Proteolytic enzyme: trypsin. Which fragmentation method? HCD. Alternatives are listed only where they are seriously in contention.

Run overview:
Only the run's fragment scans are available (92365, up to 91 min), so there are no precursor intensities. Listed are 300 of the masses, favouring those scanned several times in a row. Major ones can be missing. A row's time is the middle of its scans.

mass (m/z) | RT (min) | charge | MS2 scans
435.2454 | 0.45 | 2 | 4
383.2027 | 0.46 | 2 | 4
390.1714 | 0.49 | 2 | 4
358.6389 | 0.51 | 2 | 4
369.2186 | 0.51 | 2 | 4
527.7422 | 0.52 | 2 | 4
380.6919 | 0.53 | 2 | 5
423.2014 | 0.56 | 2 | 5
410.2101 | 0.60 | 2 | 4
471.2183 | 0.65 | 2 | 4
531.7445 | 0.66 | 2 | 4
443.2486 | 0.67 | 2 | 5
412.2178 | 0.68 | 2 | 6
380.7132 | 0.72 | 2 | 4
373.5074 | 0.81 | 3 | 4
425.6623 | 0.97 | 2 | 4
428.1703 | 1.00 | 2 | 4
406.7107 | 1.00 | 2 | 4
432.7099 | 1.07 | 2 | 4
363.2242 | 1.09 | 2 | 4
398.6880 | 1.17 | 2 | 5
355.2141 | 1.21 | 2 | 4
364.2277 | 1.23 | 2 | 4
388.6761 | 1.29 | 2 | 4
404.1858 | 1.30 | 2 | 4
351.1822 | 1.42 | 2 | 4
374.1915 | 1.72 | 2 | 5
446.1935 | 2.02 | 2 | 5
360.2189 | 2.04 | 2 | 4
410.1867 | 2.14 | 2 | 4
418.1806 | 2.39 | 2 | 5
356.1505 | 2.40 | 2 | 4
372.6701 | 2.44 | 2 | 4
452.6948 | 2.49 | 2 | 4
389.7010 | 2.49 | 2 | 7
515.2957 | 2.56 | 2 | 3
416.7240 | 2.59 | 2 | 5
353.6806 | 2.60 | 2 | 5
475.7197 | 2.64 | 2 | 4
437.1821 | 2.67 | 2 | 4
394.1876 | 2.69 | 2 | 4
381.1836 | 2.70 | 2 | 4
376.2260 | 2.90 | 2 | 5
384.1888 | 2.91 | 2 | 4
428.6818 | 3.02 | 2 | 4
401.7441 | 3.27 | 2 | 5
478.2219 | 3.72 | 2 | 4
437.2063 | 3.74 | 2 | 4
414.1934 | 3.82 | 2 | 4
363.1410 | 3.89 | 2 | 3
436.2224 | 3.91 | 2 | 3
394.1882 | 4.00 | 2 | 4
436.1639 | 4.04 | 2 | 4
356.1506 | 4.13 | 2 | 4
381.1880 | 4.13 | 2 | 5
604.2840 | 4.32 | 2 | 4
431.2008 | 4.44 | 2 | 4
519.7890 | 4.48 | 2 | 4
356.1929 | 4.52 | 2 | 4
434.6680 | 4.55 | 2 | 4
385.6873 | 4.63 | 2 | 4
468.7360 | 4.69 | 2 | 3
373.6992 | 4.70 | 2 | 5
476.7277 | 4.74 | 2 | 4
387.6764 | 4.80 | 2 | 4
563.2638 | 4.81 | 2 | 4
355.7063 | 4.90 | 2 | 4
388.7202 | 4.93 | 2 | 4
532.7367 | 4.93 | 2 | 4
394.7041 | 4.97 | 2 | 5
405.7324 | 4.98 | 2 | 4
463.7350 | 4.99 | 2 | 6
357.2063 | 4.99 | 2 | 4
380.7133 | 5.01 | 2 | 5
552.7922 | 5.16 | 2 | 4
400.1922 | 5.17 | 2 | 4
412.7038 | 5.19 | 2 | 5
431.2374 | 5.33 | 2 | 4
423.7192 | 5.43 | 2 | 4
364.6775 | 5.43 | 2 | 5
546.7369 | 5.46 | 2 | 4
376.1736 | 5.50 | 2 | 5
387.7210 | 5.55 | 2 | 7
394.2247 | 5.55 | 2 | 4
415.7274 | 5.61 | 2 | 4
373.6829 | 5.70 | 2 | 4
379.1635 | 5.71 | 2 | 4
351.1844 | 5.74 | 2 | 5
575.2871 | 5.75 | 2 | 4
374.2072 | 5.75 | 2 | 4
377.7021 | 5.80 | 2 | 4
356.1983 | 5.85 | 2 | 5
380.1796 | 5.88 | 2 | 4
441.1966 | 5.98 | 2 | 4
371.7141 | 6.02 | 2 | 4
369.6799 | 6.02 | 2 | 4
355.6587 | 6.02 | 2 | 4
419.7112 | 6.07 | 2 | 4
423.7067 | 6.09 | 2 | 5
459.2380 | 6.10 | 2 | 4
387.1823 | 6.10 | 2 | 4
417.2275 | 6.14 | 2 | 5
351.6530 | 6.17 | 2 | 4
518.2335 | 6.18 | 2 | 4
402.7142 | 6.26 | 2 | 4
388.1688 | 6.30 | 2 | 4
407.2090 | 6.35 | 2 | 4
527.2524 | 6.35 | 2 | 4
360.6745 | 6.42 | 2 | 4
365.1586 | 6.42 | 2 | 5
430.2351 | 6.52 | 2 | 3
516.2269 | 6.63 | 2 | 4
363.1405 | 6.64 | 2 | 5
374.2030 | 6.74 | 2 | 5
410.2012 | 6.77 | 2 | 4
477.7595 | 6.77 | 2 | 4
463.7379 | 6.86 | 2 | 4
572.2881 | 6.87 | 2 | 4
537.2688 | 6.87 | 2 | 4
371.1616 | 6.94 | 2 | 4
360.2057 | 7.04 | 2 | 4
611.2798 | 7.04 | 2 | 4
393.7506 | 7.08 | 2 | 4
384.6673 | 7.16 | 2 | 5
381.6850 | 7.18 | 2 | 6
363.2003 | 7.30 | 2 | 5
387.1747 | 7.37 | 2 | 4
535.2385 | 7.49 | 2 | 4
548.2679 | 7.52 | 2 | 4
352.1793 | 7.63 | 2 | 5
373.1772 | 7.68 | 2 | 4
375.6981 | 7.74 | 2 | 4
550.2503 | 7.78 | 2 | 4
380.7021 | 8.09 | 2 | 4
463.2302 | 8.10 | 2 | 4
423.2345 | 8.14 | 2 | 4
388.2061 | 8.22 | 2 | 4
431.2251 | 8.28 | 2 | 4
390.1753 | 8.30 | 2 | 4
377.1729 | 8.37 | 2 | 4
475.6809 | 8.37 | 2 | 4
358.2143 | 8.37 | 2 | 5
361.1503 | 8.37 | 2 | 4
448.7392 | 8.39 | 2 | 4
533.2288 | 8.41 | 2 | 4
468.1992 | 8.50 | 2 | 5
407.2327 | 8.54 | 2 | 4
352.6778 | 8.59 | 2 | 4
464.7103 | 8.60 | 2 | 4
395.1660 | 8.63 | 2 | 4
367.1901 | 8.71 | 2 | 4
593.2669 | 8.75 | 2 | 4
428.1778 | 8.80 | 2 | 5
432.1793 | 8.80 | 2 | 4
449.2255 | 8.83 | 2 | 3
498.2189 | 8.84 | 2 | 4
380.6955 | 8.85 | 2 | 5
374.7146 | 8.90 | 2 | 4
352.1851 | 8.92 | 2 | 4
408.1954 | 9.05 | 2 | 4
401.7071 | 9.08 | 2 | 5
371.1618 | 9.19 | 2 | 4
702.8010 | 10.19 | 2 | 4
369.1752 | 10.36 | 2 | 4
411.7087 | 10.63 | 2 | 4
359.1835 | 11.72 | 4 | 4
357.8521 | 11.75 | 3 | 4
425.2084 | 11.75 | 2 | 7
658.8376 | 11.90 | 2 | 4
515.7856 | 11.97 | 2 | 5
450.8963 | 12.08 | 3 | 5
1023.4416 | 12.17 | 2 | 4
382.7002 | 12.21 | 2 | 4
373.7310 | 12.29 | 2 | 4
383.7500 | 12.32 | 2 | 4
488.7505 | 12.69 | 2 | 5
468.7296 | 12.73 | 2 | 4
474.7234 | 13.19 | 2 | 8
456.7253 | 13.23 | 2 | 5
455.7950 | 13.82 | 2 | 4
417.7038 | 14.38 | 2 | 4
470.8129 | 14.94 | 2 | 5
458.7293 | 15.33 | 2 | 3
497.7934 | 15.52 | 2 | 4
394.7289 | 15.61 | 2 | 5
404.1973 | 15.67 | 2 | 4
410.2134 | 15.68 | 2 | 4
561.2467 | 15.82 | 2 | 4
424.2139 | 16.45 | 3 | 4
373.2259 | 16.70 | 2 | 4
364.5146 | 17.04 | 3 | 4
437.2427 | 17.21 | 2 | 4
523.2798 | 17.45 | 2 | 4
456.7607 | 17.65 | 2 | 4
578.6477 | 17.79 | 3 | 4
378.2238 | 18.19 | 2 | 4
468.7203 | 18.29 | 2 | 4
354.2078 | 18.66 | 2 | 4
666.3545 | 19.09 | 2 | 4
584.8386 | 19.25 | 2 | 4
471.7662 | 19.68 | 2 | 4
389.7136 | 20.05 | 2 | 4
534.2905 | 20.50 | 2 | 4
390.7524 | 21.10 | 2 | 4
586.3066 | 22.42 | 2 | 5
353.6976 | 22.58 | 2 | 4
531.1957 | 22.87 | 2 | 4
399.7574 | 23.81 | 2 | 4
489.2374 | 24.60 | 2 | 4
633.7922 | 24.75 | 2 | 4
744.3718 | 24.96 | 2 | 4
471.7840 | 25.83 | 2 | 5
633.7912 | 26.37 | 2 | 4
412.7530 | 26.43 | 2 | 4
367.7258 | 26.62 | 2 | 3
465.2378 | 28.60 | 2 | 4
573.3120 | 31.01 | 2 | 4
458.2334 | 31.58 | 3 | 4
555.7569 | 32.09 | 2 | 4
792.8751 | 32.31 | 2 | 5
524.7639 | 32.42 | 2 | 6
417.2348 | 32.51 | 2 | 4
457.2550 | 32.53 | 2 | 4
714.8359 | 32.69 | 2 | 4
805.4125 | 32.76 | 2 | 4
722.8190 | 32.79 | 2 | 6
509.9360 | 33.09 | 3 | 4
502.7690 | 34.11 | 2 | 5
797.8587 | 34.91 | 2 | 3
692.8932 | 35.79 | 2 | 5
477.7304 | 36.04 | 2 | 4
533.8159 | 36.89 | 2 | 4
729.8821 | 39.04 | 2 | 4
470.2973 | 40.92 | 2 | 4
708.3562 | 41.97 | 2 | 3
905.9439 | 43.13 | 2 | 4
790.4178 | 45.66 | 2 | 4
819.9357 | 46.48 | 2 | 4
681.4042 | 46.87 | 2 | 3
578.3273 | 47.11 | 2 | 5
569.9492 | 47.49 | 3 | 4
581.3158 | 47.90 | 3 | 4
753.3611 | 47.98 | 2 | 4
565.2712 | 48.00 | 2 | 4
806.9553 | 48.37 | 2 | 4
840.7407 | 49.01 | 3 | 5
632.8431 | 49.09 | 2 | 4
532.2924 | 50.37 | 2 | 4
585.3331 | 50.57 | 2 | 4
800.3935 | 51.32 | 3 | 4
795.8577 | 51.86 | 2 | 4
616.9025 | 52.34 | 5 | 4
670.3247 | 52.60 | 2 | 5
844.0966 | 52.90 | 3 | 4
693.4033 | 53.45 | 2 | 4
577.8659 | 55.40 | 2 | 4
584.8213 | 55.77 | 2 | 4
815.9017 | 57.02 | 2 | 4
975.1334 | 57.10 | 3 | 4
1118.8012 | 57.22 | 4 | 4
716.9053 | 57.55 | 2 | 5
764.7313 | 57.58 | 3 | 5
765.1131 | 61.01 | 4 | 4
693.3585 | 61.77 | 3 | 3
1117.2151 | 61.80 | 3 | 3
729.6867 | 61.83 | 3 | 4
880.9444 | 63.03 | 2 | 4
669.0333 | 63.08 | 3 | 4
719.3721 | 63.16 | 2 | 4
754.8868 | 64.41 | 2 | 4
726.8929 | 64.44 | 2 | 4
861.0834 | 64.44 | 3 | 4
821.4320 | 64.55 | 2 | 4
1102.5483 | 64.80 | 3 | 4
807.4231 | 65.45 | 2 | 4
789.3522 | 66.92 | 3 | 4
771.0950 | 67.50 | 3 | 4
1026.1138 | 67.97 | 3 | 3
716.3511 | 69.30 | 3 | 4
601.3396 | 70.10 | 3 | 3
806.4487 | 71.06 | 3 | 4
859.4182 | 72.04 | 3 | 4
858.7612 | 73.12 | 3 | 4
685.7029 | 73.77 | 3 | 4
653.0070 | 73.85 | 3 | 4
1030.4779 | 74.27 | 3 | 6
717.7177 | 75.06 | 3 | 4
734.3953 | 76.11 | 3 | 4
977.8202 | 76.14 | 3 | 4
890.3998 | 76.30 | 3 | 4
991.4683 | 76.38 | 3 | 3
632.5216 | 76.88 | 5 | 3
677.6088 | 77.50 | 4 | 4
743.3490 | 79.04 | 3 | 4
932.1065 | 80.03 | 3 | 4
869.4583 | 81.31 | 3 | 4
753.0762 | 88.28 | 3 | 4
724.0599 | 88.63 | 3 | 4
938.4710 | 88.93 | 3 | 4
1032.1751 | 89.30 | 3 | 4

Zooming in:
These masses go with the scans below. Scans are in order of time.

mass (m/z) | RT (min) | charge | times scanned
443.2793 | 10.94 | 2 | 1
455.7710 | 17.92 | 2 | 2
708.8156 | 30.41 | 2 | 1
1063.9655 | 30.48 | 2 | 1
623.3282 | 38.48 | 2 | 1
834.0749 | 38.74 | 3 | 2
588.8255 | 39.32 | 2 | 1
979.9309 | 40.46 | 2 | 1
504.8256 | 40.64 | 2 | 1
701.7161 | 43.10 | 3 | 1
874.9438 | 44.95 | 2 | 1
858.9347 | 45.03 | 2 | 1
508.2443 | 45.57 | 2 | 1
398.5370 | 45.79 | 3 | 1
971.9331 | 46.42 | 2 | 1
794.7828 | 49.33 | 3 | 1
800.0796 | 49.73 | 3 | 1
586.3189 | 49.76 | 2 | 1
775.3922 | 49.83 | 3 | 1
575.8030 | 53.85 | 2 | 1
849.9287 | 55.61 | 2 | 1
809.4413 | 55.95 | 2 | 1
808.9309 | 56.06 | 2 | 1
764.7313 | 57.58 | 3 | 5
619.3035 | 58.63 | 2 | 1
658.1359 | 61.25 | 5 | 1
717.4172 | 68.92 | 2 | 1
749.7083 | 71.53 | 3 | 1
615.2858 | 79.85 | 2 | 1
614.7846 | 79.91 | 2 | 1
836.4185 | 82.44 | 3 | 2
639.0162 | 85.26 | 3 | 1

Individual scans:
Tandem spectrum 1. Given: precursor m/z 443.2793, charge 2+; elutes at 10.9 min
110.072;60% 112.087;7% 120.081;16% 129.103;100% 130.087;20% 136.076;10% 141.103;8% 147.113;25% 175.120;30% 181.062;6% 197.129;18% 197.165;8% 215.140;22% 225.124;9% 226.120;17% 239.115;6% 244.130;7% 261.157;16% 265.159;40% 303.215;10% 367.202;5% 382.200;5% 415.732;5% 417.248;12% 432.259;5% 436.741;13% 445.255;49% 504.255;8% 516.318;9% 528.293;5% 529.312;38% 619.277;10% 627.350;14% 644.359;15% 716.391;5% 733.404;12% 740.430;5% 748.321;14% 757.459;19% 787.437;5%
ID: KLQVGVNK
Estimated confidence: 99%
Identified fragments: y1-H2O at 129.10, y1-NH3 at 130.09, y1 at 147.11, y2-NH3 at 244.13, y2 at 261.16, y4 at 417.25, y5 at 516.32, y6-NH3 at 627.35, y7-NH3 at 740.43, y7 at 757.46

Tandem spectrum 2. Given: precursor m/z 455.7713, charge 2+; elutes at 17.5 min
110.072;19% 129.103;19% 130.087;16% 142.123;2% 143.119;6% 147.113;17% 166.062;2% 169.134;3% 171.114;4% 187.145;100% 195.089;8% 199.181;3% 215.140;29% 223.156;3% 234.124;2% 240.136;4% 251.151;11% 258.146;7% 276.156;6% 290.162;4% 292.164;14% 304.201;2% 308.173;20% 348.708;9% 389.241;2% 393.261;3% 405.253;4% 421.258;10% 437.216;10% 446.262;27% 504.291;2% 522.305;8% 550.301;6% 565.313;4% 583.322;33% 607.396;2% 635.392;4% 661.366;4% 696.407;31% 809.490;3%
ID: TLLHGIEK
Estimated confidence: 99%
Identified fragments: immonium H at 110.07, y1-H2O at 129.10, y1-NH3 at 130.09, GI-CO internal at 143.12, y1 at 147.11, GI internal at 171.11, a2 at 187.15, HG internal at 195.09, b2 at 215.14, LH-CO internal at 223.16, LH internal at 251.15, y2-H2O at 258.15, y2 at 276.16, y5++ at 292.16, LHG internal at 308.17, y6++ at 348.71, y3 at 389.24, y7++ at 405.25, LLHG internal at 421.26, HGIE internal at 437.22, y4 at 446.26, b5-H2O at 504.29, b5 at 522.31, y5-H2O at 565.31, y5 at 583.32, a6 at 607.40, b6 at 635.39, y6 at 696.41, y7 at 809.49

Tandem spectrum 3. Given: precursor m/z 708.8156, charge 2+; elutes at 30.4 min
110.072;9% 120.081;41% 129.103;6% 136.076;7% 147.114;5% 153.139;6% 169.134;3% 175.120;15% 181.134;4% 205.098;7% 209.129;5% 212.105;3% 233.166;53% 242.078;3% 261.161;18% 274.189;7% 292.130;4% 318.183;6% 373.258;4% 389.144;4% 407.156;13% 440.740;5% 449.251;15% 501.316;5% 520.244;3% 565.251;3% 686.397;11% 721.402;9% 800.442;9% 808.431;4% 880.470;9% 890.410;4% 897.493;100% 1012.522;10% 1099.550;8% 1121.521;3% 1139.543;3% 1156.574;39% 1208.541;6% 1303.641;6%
ID: TWHEAYGDFYK
Estimated confidence: 25%
Other possibilities: SGDFGGGRSGGYGNK at M+1 (prob. 10%)
Identified fragments (top candidate): immonium H at 110.07, immonium F at 120.08, y1-H2O at 129.10, immonium Y at 136.08, y1 at 147.11, y9++ at 565.25

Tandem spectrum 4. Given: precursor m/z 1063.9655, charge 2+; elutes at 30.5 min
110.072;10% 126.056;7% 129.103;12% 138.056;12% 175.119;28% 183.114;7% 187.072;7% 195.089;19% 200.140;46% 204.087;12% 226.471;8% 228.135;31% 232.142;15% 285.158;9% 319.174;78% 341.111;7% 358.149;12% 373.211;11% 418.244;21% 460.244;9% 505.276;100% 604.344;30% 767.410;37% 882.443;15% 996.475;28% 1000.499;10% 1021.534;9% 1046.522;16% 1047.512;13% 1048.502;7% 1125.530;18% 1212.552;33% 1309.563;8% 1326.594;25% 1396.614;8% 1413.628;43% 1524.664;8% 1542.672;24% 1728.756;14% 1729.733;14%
ID: NLGNGEESNSENDYVSVSGR
Estimated confidence: 99%
Identified fragments: y1 at 175.12, GE internal at 187.07, a2 at 200.14, b2 at 228.14, y2 at 232.14, b3 at 285.16, y3 at 319.17, VSVS internal at 373.21, y4 at 418.24, y5 at 505.28, y6 at 604.34, y7 at 767.41, y8 at 882.44, y9 at 996.48, y10 at 1125.53, y11 at 1212.55, y12-NH3 at 1309.56, y12 at 1326.59, y13-NH3 at 1396.61, y13 at 1413.63, y14-H2O at 1524.66, y14 at 1542.67, y16 at 1728.76

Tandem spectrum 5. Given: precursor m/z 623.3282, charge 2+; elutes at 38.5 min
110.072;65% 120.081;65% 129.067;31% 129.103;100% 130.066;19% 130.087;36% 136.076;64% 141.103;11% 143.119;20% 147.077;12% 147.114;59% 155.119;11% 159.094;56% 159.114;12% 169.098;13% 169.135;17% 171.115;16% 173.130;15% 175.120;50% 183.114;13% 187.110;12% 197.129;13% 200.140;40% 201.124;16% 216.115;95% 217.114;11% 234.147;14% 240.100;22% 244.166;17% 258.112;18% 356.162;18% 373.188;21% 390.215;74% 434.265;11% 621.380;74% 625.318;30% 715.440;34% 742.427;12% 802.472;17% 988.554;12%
ID: EQWSPALTVSK
Estimated confidence: 99%
Identified fragments: y1-H2O at 129.10, y1-NH3 at 130.09, y1 at 147.11, immonium W at 159.09, y2 at 234.15, b2-H2O at 240.10, b2 at 258.11, y4 at 434.27, y7 at 715.44, y8 at 802.47, y9 at 988.55

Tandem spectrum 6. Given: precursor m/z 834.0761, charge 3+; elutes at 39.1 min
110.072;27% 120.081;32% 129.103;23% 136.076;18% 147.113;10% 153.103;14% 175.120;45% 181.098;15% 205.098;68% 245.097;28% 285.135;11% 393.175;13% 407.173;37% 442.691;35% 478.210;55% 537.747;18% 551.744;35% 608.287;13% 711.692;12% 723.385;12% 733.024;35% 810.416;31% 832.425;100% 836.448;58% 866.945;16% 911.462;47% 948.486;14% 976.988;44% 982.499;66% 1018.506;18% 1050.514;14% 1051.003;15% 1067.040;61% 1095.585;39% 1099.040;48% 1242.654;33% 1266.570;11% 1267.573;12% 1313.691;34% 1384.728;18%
ID: FGVPM(ox)GYGGPHAAFLATSQEYKR
Estimated confidence: 99%
Identified fragments: immonium H at 110.07, immonium F at 120.08, immonium Y at 136.08, y1 at 175.12, b2 at 205.10, PM(ox) internal at 245.10, y5 at 723.39, y20+++ at 733.02, y6 at 810.42, y16++ at 866.95, y7 at 911.46, y17++ at 948.49, y18++ at 976.99, y8 at 982.50, y19-CH4SO++ at 1018.51, y19++ at 1050.51, y20-CH4SO++ at 1067.04, y9 at 1095.59, y20++ at 1099.04, y10 at 1242.65, y11 at 1313.69, y12 at 1384.73

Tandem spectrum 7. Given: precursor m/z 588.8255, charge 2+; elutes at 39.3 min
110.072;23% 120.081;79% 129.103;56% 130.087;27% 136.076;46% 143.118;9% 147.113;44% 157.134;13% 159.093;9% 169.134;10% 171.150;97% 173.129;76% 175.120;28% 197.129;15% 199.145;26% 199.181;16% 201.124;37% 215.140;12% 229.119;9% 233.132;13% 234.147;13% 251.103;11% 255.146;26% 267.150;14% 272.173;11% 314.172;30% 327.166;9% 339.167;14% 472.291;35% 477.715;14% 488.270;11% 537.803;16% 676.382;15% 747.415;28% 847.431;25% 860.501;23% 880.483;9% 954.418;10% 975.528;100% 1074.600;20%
ID: SITLASLM(ox)APR at M+1
Estimated confidence: 55%
Identified fragments: a2 at 173.13, y1 at 175.12, b2 at 201.12, y2-NH3 at 255.15, y2 at 272.17, y9++ at 488.27, y9 at 975.53

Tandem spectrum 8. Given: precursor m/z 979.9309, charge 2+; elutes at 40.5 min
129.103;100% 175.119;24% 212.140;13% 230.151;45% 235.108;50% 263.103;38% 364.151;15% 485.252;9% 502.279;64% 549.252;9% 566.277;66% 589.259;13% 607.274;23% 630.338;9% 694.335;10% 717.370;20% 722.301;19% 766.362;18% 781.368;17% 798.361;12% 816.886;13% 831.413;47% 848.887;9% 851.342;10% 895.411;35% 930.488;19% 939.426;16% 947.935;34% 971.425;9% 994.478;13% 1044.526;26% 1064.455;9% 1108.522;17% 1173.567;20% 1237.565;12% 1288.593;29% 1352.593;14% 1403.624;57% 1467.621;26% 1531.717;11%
ID: DFTKDDENVNSQPFM(ox)R
Estimated confidence: 90%
Other possibilities: DFTKDDENVNSQP(ox)FMR (prob. 5%)
Identified fragments (top candidate): y1 at 175.12, TK-H2O internal at 212.14, TK internal at 230.15, a2 at 235.11, b2 at 263.10, b3 at 364.15, y4-CH4SO at 502.28, y4-NH3 at 549.25, y4 at 566.28, b5-H2O at 589.26, b5 at 607.27, y5-CH4SO at 630.34, y5 at 694.34, y6-CH4SO at 717.37, b6 at 722.30, y13-CH4SO++ at 766.36, y6 at 781.37, y13++ at 798.36, y14-CH4SO++ at 816.89, y7-CH4SO at 831.41, y14++ at 848.89, b7 at 851.34, y7 at 895.41, y8-CH4SO at 930.49, p-CH4SO++ at 947.94, p-NH3++ at 971.43, y8 at 994.48, y9-CH4SO at 1044.53, b9 at 1064.46, y9 at 1108.52, y10-CH4SO at 1173.57, y10 at 1237.57, y11-CH4SO at 1288.59, y11 at 1352.59, y12-CH4SO at 1403.62, y12 at 1467.62, y13-CH4SO at 1531.72

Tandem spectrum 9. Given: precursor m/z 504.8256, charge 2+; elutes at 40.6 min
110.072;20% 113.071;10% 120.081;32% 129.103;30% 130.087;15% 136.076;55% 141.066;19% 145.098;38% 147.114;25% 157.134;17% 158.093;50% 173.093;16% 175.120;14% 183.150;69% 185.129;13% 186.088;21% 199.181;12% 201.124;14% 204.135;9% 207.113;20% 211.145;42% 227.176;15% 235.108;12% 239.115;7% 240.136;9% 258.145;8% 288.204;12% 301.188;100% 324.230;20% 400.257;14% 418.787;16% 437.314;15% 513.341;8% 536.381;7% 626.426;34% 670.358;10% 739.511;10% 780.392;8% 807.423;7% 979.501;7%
ID: TAPIIIVPGK
Estimated confidence: 99%
Identified fragments: y1-H2O at 129.10, y1-NH3 at 130.09, a2 at 145.10, y1 at 147.11, b2 at 173.09, y2 at 204.14, y3 at 301.19, PII internal at 324.23, y4 at 400.26, y8++ at 418.79, PIII internal at 437.31, y5 at 513.34, PIIIV internal at 536.38, y6 at 626.43, y7 at 739.51

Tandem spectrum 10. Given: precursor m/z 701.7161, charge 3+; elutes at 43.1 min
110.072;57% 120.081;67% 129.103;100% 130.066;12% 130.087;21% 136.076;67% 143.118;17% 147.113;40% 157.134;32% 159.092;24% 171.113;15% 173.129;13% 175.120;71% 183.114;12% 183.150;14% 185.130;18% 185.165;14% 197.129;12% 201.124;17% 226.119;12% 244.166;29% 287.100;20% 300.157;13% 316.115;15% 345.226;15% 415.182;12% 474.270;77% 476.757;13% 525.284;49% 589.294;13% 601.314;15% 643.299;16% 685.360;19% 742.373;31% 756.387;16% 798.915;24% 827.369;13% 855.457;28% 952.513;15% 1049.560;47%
ID: ALDEAVIVKDPPVIHEAMR
Estimated confidence: 90%
Identified fragments: immonium H at 110.07, a2 at 157.13, y1 at 175.12, b2 at 185.13, b3 at 300.16, DEA internal at 316.12, DEAV internal at 415.18, y8++ at 476.76, y9++ at 525.28, y5 at 643.30, y6 at 756.39, y7 at 855.46, y8 at 952.51, y9 at 1049.56

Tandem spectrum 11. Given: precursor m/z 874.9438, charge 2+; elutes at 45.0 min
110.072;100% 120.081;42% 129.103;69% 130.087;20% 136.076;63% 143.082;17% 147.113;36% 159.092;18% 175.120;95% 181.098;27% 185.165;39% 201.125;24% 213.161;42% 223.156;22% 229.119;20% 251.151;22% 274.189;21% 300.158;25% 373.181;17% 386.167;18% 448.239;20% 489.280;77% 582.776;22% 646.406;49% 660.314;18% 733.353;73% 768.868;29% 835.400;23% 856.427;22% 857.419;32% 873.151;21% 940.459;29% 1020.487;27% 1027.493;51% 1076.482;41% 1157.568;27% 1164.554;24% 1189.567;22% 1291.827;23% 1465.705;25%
ID: VIAPGFHSSYLEAMAR
Estimated confidence: 90%
Identified fragments: immonium H at 110.07, immonium F at 120.08, immonium Y at 136.08, y1 at 175.12, a2 at 185.17, b2 at 213.16, y4 at 448.24, y10++ at 582.78, y13++ at 733.35, y14++ at 768.87, y8 at 940.46, y9 at 1027.49, y10 at 1164.55, y13 at 1465.71

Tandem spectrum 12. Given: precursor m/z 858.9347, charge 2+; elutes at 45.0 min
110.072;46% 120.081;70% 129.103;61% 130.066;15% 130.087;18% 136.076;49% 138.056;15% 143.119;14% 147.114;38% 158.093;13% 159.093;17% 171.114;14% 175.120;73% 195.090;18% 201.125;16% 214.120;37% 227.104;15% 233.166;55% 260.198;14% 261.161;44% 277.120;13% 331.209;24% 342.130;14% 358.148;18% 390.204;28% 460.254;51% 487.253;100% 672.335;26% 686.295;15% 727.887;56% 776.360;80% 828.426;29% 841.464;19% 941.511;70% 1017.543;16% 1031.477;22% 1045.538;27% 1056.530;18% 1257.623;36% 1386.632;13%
ID: FDREIDIGVPDEVGR
Estimated confidence: 99%
Identified fragments: immonium F at 120.08, IG-CO internal at 143.12, y1-NH3 at 158.09, IG internal at 171.11, y1 at 175.12, y3 at 331.21, PDE internal at 342.13, y4 at 460.25, y6 at 672.34, y13++ at 727.89, b6 at 776.36, y8 at 828.43, y9 at 941.51, a9 at 1017.54, b9 at 1045.54, y10 at 1056.53, b11 at 1257.62

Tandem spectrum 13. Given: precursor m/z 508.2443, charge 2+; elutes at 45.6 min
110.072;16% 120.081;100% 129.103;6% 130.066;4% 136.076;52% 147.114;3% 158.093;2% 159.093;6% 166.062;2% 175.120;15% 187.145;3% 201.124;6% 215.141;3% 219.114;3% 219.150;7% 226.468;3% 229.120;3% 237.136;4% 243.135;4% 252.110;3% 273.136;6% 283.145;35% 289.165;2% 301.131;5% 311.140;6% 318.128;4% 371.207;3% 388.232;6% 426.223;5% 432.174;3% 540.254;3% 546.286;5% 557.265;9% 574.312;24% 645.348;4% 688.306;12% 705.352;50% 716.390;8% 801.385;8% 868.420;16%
ID: FYMWNVR
Estimated confidence: 99%
Identified fragments: immonium F at 120.08, immonium Y at 136.08, y1-NH3 at 158.09, immonium W at 159.09, y1 at 175.12, WN-CO internal at 273.14, a2 at 283.15, WN internal at 301.13, b2 at 311.14, MW internal at 318.13, y3-NH3 at 371.21, y3 at 388.23, MWN internal at 432.17, y4 at 574.31, y5 at 705.35, y6 at 868.42
Apparently also in the isolation window: FVVHNASELEVLMMHNR, charge 4, m/z 507.26; its peaks: y2 at 289.17, y3 at 426.22, y4 at 557.27, y5 at 688.31, y6 at 801.39

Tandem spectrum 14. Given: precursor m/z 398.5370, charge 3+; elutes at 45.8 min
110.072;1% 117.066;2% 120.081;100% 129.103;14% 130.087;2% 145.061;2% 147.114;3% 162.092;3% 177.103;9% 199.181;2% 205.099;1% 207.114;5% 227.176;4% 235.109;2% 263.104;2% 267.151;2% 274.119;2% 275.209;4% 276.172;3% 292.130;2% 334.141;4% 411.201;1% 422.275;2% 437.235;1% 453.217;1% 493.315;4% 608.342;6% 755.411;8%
ID: FSGFFDAFKK
Estimated confidence: 99%
Identified fragments: SG-CO internal at 117.07, immonium F at 120.08, y1-H2O at 129.10, y1-NH3 at 130.09, SG internal at 145.06, y1 at 147.11, GF-CO internal at 177.10, GF internal at 205.10, a2 at 207.11, b2 at 235.11, FD internal at 263.10, b3-H2O at 274.12, y2 at 275.21, FK internal at 276.17, b3 at 292.13, FDA internal at 334.14, y3 at 422.28, y4 at 493.32, y5 at 608.34, y6 at 755.41

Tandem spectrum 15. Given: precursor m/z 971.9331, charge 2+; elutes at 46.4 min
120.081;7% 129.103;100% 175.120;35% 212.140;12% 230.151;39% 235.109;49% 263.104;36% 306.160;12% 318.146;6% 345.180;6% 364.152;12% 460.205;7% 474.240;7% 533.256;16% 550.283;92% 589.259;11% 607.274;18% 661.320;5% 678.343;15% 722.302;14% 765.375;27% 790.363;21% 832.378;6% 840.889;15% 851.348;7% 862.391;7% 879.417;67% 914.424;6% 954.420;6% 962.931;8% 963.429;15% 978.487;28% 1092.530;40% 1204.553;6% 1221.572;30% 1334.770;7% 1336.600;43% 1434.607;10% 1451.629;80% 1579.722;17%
Compared with scan 8, this peptide measures about 16.00 Da lighter. Shared peaks include that scan's b2, b3, b5, b6, b7 and y1. Shifted by that mass: that scan's y4 to 550.28, y5 to 678.34, y6 to 765.38, y7 to 879.42, y8 to 978.49.
ID: DFTKDDENVNSQPFMR
Estimated confidence: 99%
Identified fragments: immonium F at 120.08, y1 at 175.12, TK-H2O internal at 212.14, TK internal at 230.15, a2 at 235.11, b2 at 263.10, y2 at 306.16, TKD internal at 345.18, b3 at 364.15, TKDD internal at 460.21, b4-H2O at 474.24, y4-NH3 at 533.26, y4 at 550.28, b5-H2O at 589.26, b5 at 607.27, y5-NH3 at 661.32, y5 at 678.34, b6 at 722.30, y6 at 765.38, y13++ at 790.36, y14-NH3++ at 832.38, y14++ at 840.89, b7 at 851.35, y7-NH3 at 862.39, y7 at 879.42, y15++ at 914.42, p-H2O++ at 962.93, p-NH3++ at 963.43, y8 at 978.49, y9 at 1092.53, y10-NH3 at 1204.55, y10 at 1221.57, y11 at 1336.60, y12-NH3 at 1434.61, y12 at 1451.63, y13 at 1579.72

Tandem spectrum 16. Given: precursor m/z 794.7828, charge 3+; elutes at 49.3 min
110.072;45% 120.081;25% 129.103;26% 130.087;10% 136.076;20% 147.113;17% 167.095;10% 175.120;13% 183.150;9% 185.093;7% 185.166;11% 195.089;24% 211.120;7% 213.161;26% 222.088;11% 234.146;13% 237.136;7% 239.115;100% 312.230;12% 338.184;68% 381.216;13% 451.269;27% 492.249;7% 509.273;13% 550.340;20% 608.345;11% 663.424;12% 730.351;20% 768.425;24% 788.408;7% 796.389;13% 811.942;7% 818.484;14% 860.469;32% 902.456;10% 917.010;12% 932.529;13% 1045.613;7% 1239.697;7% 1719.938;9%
ID: THVLVLPSPAQGHINPIVQFSK
Estimated confidence: 99%
Identified fragments: immonium H at 110.07, immonium F at 120.08, y1-H2O at 129.10, y1-NH3 at 130.09, y1 at 147.11, GH-CO internal at 167.10, PS internal at 185.09, VL-CO internal at 185.17, GH internal at 195.09, a2 at 211.12, VL internal at 213.16, y2 at 234.15, HV internal at 237.14, b2 at 239.12, VLV internal at 312.23, b3 at 338.18, y3 at 381.22, b4 at 451.27, y4-NH3 at 492.25, y4 at 509.27, b5 at 550.34, y5 at 608.35, b6 at 663.42, y14++ at 768.43, y15++ at 811.94, y7 at 818.48, y16++ at 860.47, y17++ at 917.01, y8 at 932.53, y9 at 1045.61, y11 at 1239.70, y16 at 1719.94

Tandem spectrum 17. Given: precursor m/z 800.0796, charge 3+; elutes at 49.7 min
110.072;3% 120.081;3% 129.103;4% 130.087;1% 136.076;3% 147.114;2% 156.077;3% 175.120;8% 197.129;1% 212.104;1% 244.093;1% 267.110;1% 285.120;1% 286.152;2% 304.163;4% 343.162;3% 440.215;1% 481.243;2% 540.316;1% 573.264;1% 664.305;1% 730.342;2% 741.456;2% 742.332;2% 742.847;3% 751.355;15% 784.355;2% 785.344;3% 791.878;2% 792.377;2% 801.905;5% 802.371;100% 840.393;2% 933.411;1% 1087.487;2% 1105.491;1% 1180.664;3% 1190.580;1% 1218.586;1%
ID: FRGESSPGDATIPNLDPVISPTK
Estimated confidence: 90%
Identified fragments: immonium F at 120.08, y1-H2O at 129.10, y1-NH3 at 130.09, y1 at 147.11, b6 at 664.31, y7 at 741.46, b9 at 933.41, b11-H2O at 1087.49, b11 at 1105.49, y11 at 1180.66, a12 at 1190.58, b12 at 1218.59

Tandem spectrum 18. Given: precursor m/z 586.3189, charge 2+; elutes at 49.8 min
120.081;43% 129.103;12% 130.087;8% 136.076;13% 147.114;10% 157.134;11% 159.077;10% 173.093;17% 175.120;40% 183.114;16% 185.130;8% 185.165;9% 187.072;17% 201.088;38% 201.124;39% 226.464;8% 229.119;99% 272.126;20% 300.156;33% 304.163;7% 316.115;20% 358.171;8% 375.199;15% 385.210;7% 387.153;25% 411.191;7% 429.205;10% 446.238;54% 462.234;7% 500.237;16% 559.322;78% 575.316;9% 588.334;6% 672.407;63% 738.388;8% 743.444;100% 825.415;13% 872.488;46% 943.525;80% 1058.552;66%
ID: IDAEALLAAER
Estimated confidence: 99%
Identified fragments: AL-CO internal at 157.13, DA-CO internal at 159.08, AE-CO internal at 173.09, y1 at 175.12, AL internal at 185.13, DA internal at 187.07, AE internal at 201.09, a2 at 201.12, b2 at 229.12, AEA internal at 272.13, b3 at 300.16, y2 at 304.16, DAE internal at 316.12, y3-NH3 at 358.17, y3 at 375.20, AEAL internal at 385.21, DAEA internal at 387.15, b4-H2O at 411.19, y4 at 446.24, b5 at 500.24, y5 at 559.32, y6 at 672.41, y7 at 743.44, y8 at 872.49, y9 at 943.53, y10 at 1058.55

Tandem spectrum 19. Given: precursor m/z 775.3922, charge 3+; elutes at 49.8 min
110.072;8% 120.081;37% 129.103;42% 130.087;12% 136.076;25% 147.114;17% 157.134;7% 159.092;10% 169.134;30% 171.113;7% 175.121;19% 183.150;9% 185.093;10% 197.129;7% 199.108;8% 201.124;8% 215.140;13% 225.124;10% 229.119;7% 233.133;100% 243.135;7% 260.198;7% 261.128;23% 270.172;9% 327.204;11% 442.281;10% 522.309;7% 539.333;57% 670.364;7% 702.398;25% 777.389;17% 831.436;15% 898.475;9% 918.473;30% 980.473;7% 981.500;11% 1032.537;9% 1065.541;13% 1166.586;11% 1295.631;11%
ID: M(ox)IPTKPM(ox)VVETFSEYPPLGR
Estimated confidence: 99%
Identified fragments: immonium F at 120.08, immonium Y at 136.08, LG internal at 171.11, y1 at 175.12, b2-CH4SO at 197.13, PT internal at 199.11, VE-CO internal at 201.12, VE internal at 229.12, a2 at 233.13, b2 at 261.13, y5++ at 270.17, PTK internal at 327.20, y4 at 442.28, y5-NH3 at 522.31, y5 at 539.33, PTKPM(ox)V internal at 670.36, y6 at 702.40, y7 at 831.44, y8 at 918.47, y18++ at 1032.54, y9 at 1065.54, y10 at 1166.59, y11 at 1295.63

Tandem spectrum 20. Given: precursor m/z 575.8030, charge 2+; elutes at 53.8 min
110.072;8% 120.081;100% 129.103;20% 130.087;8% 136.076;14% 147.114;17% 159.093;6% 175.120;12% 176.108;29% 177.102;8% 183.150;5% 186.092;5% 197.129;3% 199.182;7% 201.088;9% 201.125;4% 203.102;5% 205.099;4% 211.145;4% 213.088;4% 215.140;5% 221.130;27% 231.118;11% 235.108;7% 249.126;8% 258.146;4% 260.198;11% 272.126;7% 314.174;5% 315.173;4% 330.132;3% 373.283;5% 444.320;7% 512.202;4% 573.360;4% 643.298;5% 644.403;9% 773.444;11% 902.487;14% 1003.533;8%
ID: FTEEAEALLK
Estimated confidence: 99%
Identified fragments: immonium F at 120.08, y1-H2O at 129.10, y1-NH3 at 130.09, y1 at 147.11, EA internal at 201.09, a2 at 221.13, b2 at 249.13, y2 at 260.20, AEA internal at 272.13, EAL internal at 314.17, EEA internal at 330.13, y3 at 373.28, y4 at 444.32, y5 at 573.36, y6 at 644.40, y7 at 773.44, y8 at 902.49, y9 at 1003.53

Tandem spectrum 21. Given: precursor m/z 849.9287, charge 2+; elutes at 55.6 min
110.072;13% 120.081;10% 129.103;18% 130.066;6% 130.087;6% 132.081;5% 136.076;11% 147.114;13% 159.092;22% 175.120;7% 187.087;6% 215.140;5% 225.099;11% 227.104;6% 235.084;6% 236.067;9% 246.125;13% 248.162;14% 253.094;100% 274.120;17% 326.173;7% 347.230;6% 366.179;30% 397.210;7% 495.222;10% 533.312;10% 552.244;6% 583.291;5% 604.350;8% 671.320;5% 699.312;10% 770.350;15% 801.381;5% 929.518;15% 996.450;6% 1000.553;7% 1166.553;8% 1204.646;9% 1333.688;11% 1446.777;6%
ID: DHIEGFAPEVAWVTK
Estimated confidence: 99%
Identified fragments: immonium H at 110.07, immonium F at 120.08, y1-H2O at 129.10, y1-NH3 at 130.09, y1 at 147.11, immonium W at 159.09, a2 at 225.10, PE internal at 227.10, b2-H2O at 235.08, y2 at 248.16, b2 at 253.09, PEV internal at 326.17, y3 at 347.23, b3 at 366.18, APEV internal at 397.21, b4 at 495.22, y4 at 533.31, b5 at 552.24, PEVAW internal at 583.29, y5 at 604.35, a6 at 671.32, b6 at 699.31, b7 at 770.35, y8 at 929.52, b9 at 996.45, y9 at 1000.55, b11 at 1166.55, y11 at 1204.65, y12 at 1333.69, y13 at 1446.78

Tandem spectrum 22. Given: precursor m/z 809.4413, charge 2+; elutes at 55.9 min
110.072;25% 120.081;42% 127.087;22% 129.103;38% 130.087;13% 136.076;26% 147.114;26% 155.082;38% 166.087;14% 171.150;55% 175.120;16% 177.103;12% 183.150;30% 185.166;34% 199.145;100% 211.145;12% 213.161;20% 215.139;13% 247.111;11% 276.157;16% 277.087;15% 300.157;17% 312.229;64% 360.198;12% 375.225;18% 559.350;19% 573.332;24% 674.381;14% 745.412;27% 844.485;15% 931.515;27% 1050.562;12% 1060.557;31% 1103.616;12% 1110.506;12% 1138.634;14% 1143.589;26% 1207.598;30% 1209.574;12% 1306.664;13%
ID: GPLGELSLNYPTEVK at M+1
Estimated confidence: 55%
Other possibilities: VVLIM(ox)EAVADSVVEK (prob. 20%)
Identified fragments (top candidate): a2 at 127.09, y1-H2O at 129.10, y1-NH3 at 130.09, immonium Y at 136.08, y1 at 147.11, b2 at 155.08, y3 at 375.23, y5 at 573.33, y9 at 1050.56

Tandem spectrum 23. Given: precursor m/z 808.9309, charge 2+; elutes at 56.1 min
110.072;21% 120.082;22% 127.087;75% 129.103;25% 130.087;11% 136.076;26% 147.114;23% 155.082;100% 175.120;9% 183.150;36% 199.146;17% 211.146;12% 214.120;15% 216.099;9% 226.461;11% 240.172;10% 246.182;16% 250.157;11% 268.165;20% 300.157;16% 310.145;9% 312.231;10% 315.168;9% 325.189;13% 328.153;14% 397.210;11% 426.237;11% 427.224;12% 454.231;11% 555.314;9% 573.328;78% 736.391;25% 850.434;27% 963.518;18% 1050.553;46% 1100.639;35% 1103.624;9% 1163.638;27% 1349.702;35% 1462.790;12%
ID: GPLGELSLNYPTEVK
Estimated confidence: 99%
Identified fragments: a2 at 127.09, y1-H2O at 129.10, y1-NH3 at 130.09, immonium Y at 136.08, y1 at 147.11, b2 at 155.08, PL-CO internal at 183.15, PL internal at 211.15, a3 at 240.17, y2 at 246.18, b3-H2O at 250.16, b3 at 268.17, LGE internal at 300.16, SLN internal at 315.17, b4 at 325.19, PTE internal at 328.15, PLGE internal at 397.21, a5 at 426.24, PTEV internal at 427.22, b5 at 454.23, y5-H2O at 555.31, y5 at 573.33, y6 at 736.39, y7 at 850.43, y8 at 963.52, y9 at 1050.55, y10 at 1163.64, y12 at 1349.70, y13 at 1462.79

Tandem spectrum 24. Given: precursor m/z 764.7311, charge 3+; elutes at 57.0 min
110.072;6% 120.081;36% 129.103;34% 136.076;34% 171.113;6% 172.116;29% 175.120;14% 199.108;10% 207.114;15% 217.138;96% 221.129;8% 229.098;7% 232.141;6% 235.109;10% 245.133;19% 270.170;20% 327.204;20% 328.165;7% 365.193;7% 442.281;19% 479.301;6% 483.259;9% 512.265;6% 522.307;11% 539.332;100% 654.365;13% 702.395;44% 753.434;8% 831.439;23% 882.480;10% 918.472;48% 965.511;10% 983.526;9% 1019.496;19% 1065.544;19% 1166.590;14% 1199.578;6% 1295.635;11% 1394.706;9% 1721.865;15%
Against scan 19, the neutral mass is about 31.98 Da lighter. Shared peaks include scan 19's y5, y5++, y6, y7, y8, y9, y10 and y11.
ID: MIPTKPMVVETFSEYPPLGR
Estimated confidence: 99%
Identified fragments: immonium F at 120.08, immonium Y at 136.08, LG internal at 171.11, y1 at 175.12, PT internal at 199.11, FS-CO internal at 207.11, a2 at 217.14, y2 at 232.14, FS internal at 235.11, b2 at 245.13, y5++ at 270.17, PTK internal at 327.20, y4 at 442.28, y5-NH3 at 522.31, y5 at 539.33, PTKPMV internal at 654.37, y6 at 702.40, y7 at 831.44, y8 at 918.47, y9 at 1065.54, y10 at 1166.59, y11 at 1295.64, y12 at 1394.71, y15 at 1721.87

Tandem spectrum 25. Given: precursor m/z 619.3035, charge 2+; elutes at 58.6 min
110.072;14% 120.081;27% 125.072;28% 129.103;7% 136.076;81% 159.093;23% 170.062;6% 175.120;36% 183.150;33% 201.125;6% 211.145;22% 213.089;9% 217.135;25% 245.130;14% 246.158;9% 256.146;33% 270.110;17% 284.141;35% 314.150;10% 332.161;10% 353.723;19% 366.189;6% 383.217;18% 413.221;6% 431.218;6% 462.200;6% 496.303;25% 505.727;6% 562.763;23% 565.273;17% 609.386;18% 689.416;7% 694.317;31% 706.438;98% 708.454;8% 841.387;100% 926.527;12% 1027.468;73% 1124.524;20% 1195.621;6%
ID: IPWFENFER
Estimated confidence: 99%
Identified fragments: immonium F at 120.08, immonium W at 159.09, y1 at 175.12, a2 at 183.15, b2 at 211.15, PW-CO internal at 256.15, PW internal at 284.14, y7-NH3++ at 505.73, y8++ at 562.76, y4 at 565.27, y5 at 694.32, y6 at 841.39, y7 at 1027.47, y8 at 1124.52

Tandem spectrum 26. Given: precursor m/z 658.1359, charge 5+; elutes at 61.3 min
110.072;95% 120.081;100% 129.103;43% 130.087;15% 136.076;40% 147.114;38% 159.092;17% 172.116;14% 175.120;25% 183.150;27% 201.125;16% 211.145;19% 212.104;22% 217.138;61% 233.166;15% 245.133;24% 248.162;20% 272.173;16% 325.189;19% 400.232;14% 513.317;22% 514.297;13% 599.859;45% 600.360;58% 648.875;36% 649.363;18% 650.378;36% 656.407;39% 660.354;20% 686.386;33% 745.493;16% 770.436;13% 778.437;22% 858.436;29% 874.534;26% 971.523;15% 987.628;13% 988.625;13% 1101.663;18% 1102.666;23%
ID: MIIMHDYPLHMVEHPGFLTFVQHLQPR
Estimated confidence: 90%
Identified fragments: immonium H at 110.07, immonium F at 120.08, immonium Y at 136.08, y1 at 175.12, PL-CO internal at 183.15, PL internal at 211.15, a2 at 217.14, b2 at 245.13, y2 at 272.17, y3 at 400.23, y4 at 513.32, y5 at 650.38, y13++ at 770.44, y6 at 778.44

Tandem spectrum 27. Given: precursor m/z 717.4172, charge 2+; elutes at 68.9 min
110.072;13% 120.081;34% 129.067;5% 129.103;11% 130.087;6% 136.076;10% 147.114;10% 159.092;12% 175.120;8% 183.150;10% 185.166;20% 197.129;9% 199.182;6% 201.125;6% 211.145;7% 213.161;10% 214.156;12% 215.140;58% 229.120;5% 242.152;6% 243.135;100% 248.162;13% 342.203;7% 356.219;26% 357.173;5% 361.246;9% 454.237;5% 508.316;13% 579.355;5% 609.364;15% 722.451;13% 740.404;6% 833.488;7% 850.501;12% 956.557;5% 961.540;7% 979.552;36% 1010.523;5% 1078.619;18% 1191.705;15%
ID: IELVEQLTFLTK
Estimated confidence: 99%
Identified fragments: immonium F at 120.08, y1-H2O at 129.10, y1-NH3 at 130.09, y1 at 147.11, LV-CO internal at 185.17, VE-CO internal at 201.13, LV internal at 213.16, QL-CO internal at 214.16, a2 at 215.14, VE internal at 229.12, QL internal at 242.15, b2 at 243.14, y2 at 248.16, ELV internal at 342.20, b3 at 356.22, y3 at 361.25, y4 at 508.32, y5 at 609.36, y6 at 722.45, y7-NH3 at 833.49, y7 at 850.50, y8-H2O at 961.54, y8 at 979.55, y9 at 1078.62, y10 at 1191.71

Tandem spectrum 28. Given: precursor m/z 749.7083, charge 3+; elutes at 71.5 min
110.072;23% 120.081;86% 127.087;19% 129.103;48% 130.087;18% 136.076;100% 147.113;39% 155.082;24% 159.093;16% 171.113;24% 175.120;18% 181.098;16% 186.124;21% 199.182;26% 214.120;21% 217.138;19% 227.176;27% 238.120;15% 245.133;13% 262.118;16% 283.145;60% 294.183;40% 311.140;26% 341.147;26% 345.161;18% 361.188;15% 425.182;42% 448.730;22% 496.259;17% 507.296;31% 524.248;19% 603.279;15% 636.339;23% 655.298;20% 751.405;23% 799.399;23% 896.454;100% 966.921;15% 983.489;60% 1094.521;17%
ID: YFNVMILGPTQSPYEGGVFK
Estimated confidence: 99%
Identified fragments: immonium F at 120.08, GP-CO internal at 127.09, y1-H2O at 129.10, y1-NH3 at 130.09, immonium Y at 136.08, y1 at 147.11, GP internal at 155.08, LG internal at 171.11, NV-CO internal at 186.12, IL-CO internal at 199.18, NV internal at 214.12, MI-CO internal at 217.14, IL internal at 227.18, MI internal at 245.13, FN internal at 262.12, a2 at 283.15, y2 at 294.18, b2 at 311.14, NVM internal at 345.16, FNV internal at 361.19, b3 at 425.18, y8++ at 448.73, a4 at 496.26, y5 at 507.30, b4 at 524.25, PYEGGV internal at 603.28, y6 at 636.34, b5 at 655.30, y7 at 799.40, y8 at 896.45, y9 at 983.49, y10-NH3 at 1094.52

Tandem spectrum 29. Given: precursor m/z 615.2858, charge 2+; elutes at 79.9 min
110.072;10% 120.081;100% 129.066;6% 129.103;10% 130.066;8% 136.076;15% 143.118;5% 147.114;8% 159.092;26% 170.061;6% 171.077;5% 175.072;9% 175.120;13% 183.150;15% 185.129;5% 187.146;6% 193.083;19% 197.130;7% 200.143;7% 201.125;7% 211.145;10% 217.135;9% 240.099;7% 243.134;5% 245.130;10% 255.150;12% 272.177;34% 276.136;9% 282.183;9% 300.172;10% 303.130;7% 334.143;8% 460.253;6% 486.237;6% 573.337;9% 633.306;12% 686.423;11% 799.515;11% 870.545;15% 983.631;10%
ID: WLADFFQQSS at M+1
Estimated confidence: 75%
Identified fragments: immonium F at 120.08, immonium W at 159.09, y2-H2O at 175.07, LA internal at 185.13, y2 at 193.08, a2 at 272.18, FQ internal at 276.14, b2 at 300.17, y3-H2O at 303.13, b4 at 486.24, b5 at 633.31

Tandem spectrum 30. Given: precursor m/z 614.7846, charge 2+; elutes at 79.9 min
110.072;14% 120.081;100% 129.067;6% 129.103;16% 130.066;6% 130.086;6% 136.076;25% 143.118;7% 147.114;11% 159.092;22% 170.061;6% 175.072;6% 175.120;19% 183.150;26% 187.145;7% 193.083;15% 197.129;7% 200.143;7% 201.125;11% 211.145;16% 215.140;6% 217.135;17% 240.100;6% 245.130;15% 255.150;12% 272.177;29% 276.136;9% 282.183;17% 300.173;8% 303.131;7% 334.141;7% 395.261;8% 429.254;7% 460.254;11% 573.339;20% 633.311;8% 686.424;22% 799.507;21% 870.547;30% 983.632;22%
ID: WLADFFQQSS
Estimated confidence: 90%
Identified fragments: immonium F at 120.08, immonium W at 159.09, y2-H2O at 175.07, y2 at 193.08, a2 at 272.18, b2 at 300.17, y3-H2O at 303.13, ADF internal at 334.14, b5 at 633.31

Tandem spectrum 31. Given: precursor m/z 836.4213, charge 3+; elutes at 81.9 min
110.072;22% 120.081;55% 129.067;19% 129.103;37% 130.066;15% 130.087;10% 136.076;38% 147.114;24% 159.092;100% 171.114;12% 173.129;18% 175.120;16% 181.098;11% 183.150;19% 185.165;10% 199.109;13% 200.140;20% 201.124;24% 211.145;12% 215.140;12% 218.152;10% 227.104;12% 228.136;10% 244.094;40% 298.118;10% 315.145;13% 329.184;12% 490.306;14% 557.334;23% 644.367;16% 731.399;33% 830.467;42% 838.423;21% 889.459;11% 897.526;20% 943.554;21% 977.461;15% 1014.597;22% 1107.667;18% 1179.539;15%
ID: ITQQEFTEMAWQAIVSSPEIAK
Estimated confidence: 99%
Identified fragments: immonium F at 120.08, y1-H2O at 129.10, y1-NH3 at 130.09, y1 at 147.11, immonium W at 159.09, PE-CO internal at 199.11, y2-H2O at 200.14, y2-NH3 at 201.12, b2 at 215.14, y2 at 218.15, PE internal at 227.10, WQ internal at 315.15, y5 at 557.33, y6 at 644.37, y7 at 731.40, y8 at 830.47, y9 at 943.55, b8 at 977.46, y10 at 1014.60, b10 at 1179.54

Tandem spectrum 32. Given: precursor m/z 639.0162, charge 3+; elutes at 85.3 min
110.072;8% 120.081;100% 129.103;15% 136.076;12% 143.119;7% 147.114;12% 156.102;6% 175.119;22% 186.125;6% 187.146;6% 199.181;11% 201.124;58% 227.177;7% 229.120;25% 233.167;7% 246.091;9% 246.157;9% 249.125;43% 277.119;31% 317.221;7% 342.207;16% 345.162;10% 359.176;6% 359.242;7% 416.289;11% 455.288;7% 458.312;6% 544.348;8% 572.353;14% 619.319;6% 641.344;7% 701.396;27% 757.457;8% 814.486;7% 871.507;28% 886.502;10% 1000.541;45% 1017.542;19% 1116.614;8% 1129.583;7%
ID: DILIMNVVMENVQVGIK
Estimated confidence: 99%
Identified fragments: y1-H2O at 129.10, y1 at 147.11, a2 at 201.12, b2 at 229.12, y3 at 317.22, b3 at 342.21, MNV internal at 345.16, IMN internal at 359.18, y4 at 416.29, b4 at 455.29, y5 at 544.35, y7 at 757.46, y8 at 886.50, y9 at 1017.54, y10 at 1116.61

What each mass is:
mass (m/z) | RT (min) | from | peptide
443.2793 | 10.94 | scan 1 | KLQVGVNK
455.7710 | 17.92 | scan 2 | TLLHGIEK
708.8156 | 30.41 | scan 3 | TWHEAYGDFYK (only a guess)
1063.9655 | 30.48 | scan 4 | NLGNGEESNSENDYVSVSGR
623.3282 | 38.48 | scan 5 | EQWSPALTVSK
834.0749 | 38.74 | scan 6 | FGVPM(ox)GYGGPHAAFLATSQEYKR
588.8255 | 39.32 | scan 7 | SITLASLM(ox)APR at M+1 (uncertain)
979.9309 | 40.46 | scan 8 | DFTKDDENVNSQPFM(ox)R (site uncertain)
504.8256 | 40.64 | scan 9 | TAPIIIVPGK
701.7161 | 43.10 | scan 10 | ALDEAVIVKDPPVIHEAMR
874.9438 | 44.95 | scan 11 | VIAPGFHSSYLEAMAR
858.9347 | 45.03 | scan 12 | FDREIDIGVPDEVGR
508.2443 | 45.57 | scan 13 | FYMWNVR
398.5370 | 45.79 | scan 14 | FSGFFDAFKK
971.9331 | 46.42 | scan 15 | DFTKDDENVNSQPFMR
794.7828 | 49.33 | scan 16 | THVLVLPSPAQGHINPIVQFSK
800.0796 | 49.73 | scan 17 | FRGESSPGDATIPNLDPVISPTK
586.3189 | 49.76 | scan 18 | IDAEALLAAER
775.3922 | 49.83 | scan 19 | M(ox)IPTKPM(ox)VVETFSEYPPLGR
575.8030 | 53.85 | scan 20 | FTEEAEALLK
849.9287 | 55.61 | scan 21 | DHIEGFAPEVAWVTK
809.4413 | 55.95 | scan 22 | GPLGELSLNYPTEVK at M+1 (uncertain)
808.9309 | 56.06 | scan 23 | GPLGELSLNYPTEVK
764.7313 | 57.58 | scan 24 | MIPTKPMVVETFSEYPPLGR
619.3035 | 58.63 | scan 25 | IPWFENFER
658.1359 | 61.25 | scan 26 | MIIMHDYPLHMVEHPGFLTFVQHLQPR
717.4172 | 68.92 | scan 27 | IELVEQLTFLTK
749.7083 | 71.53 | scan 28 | YFNVMILGPTQSPYEGGVFK
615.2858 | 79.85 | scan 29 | WLADFFQQSS at M+1 (uncertain)
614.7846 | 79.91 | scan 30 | WLADFFQQSS
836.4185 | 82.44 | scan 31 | ITQQEFTEMAWQAIVSSPEIAK
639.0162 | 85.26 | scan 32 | DILIMNVVMENVQVGIK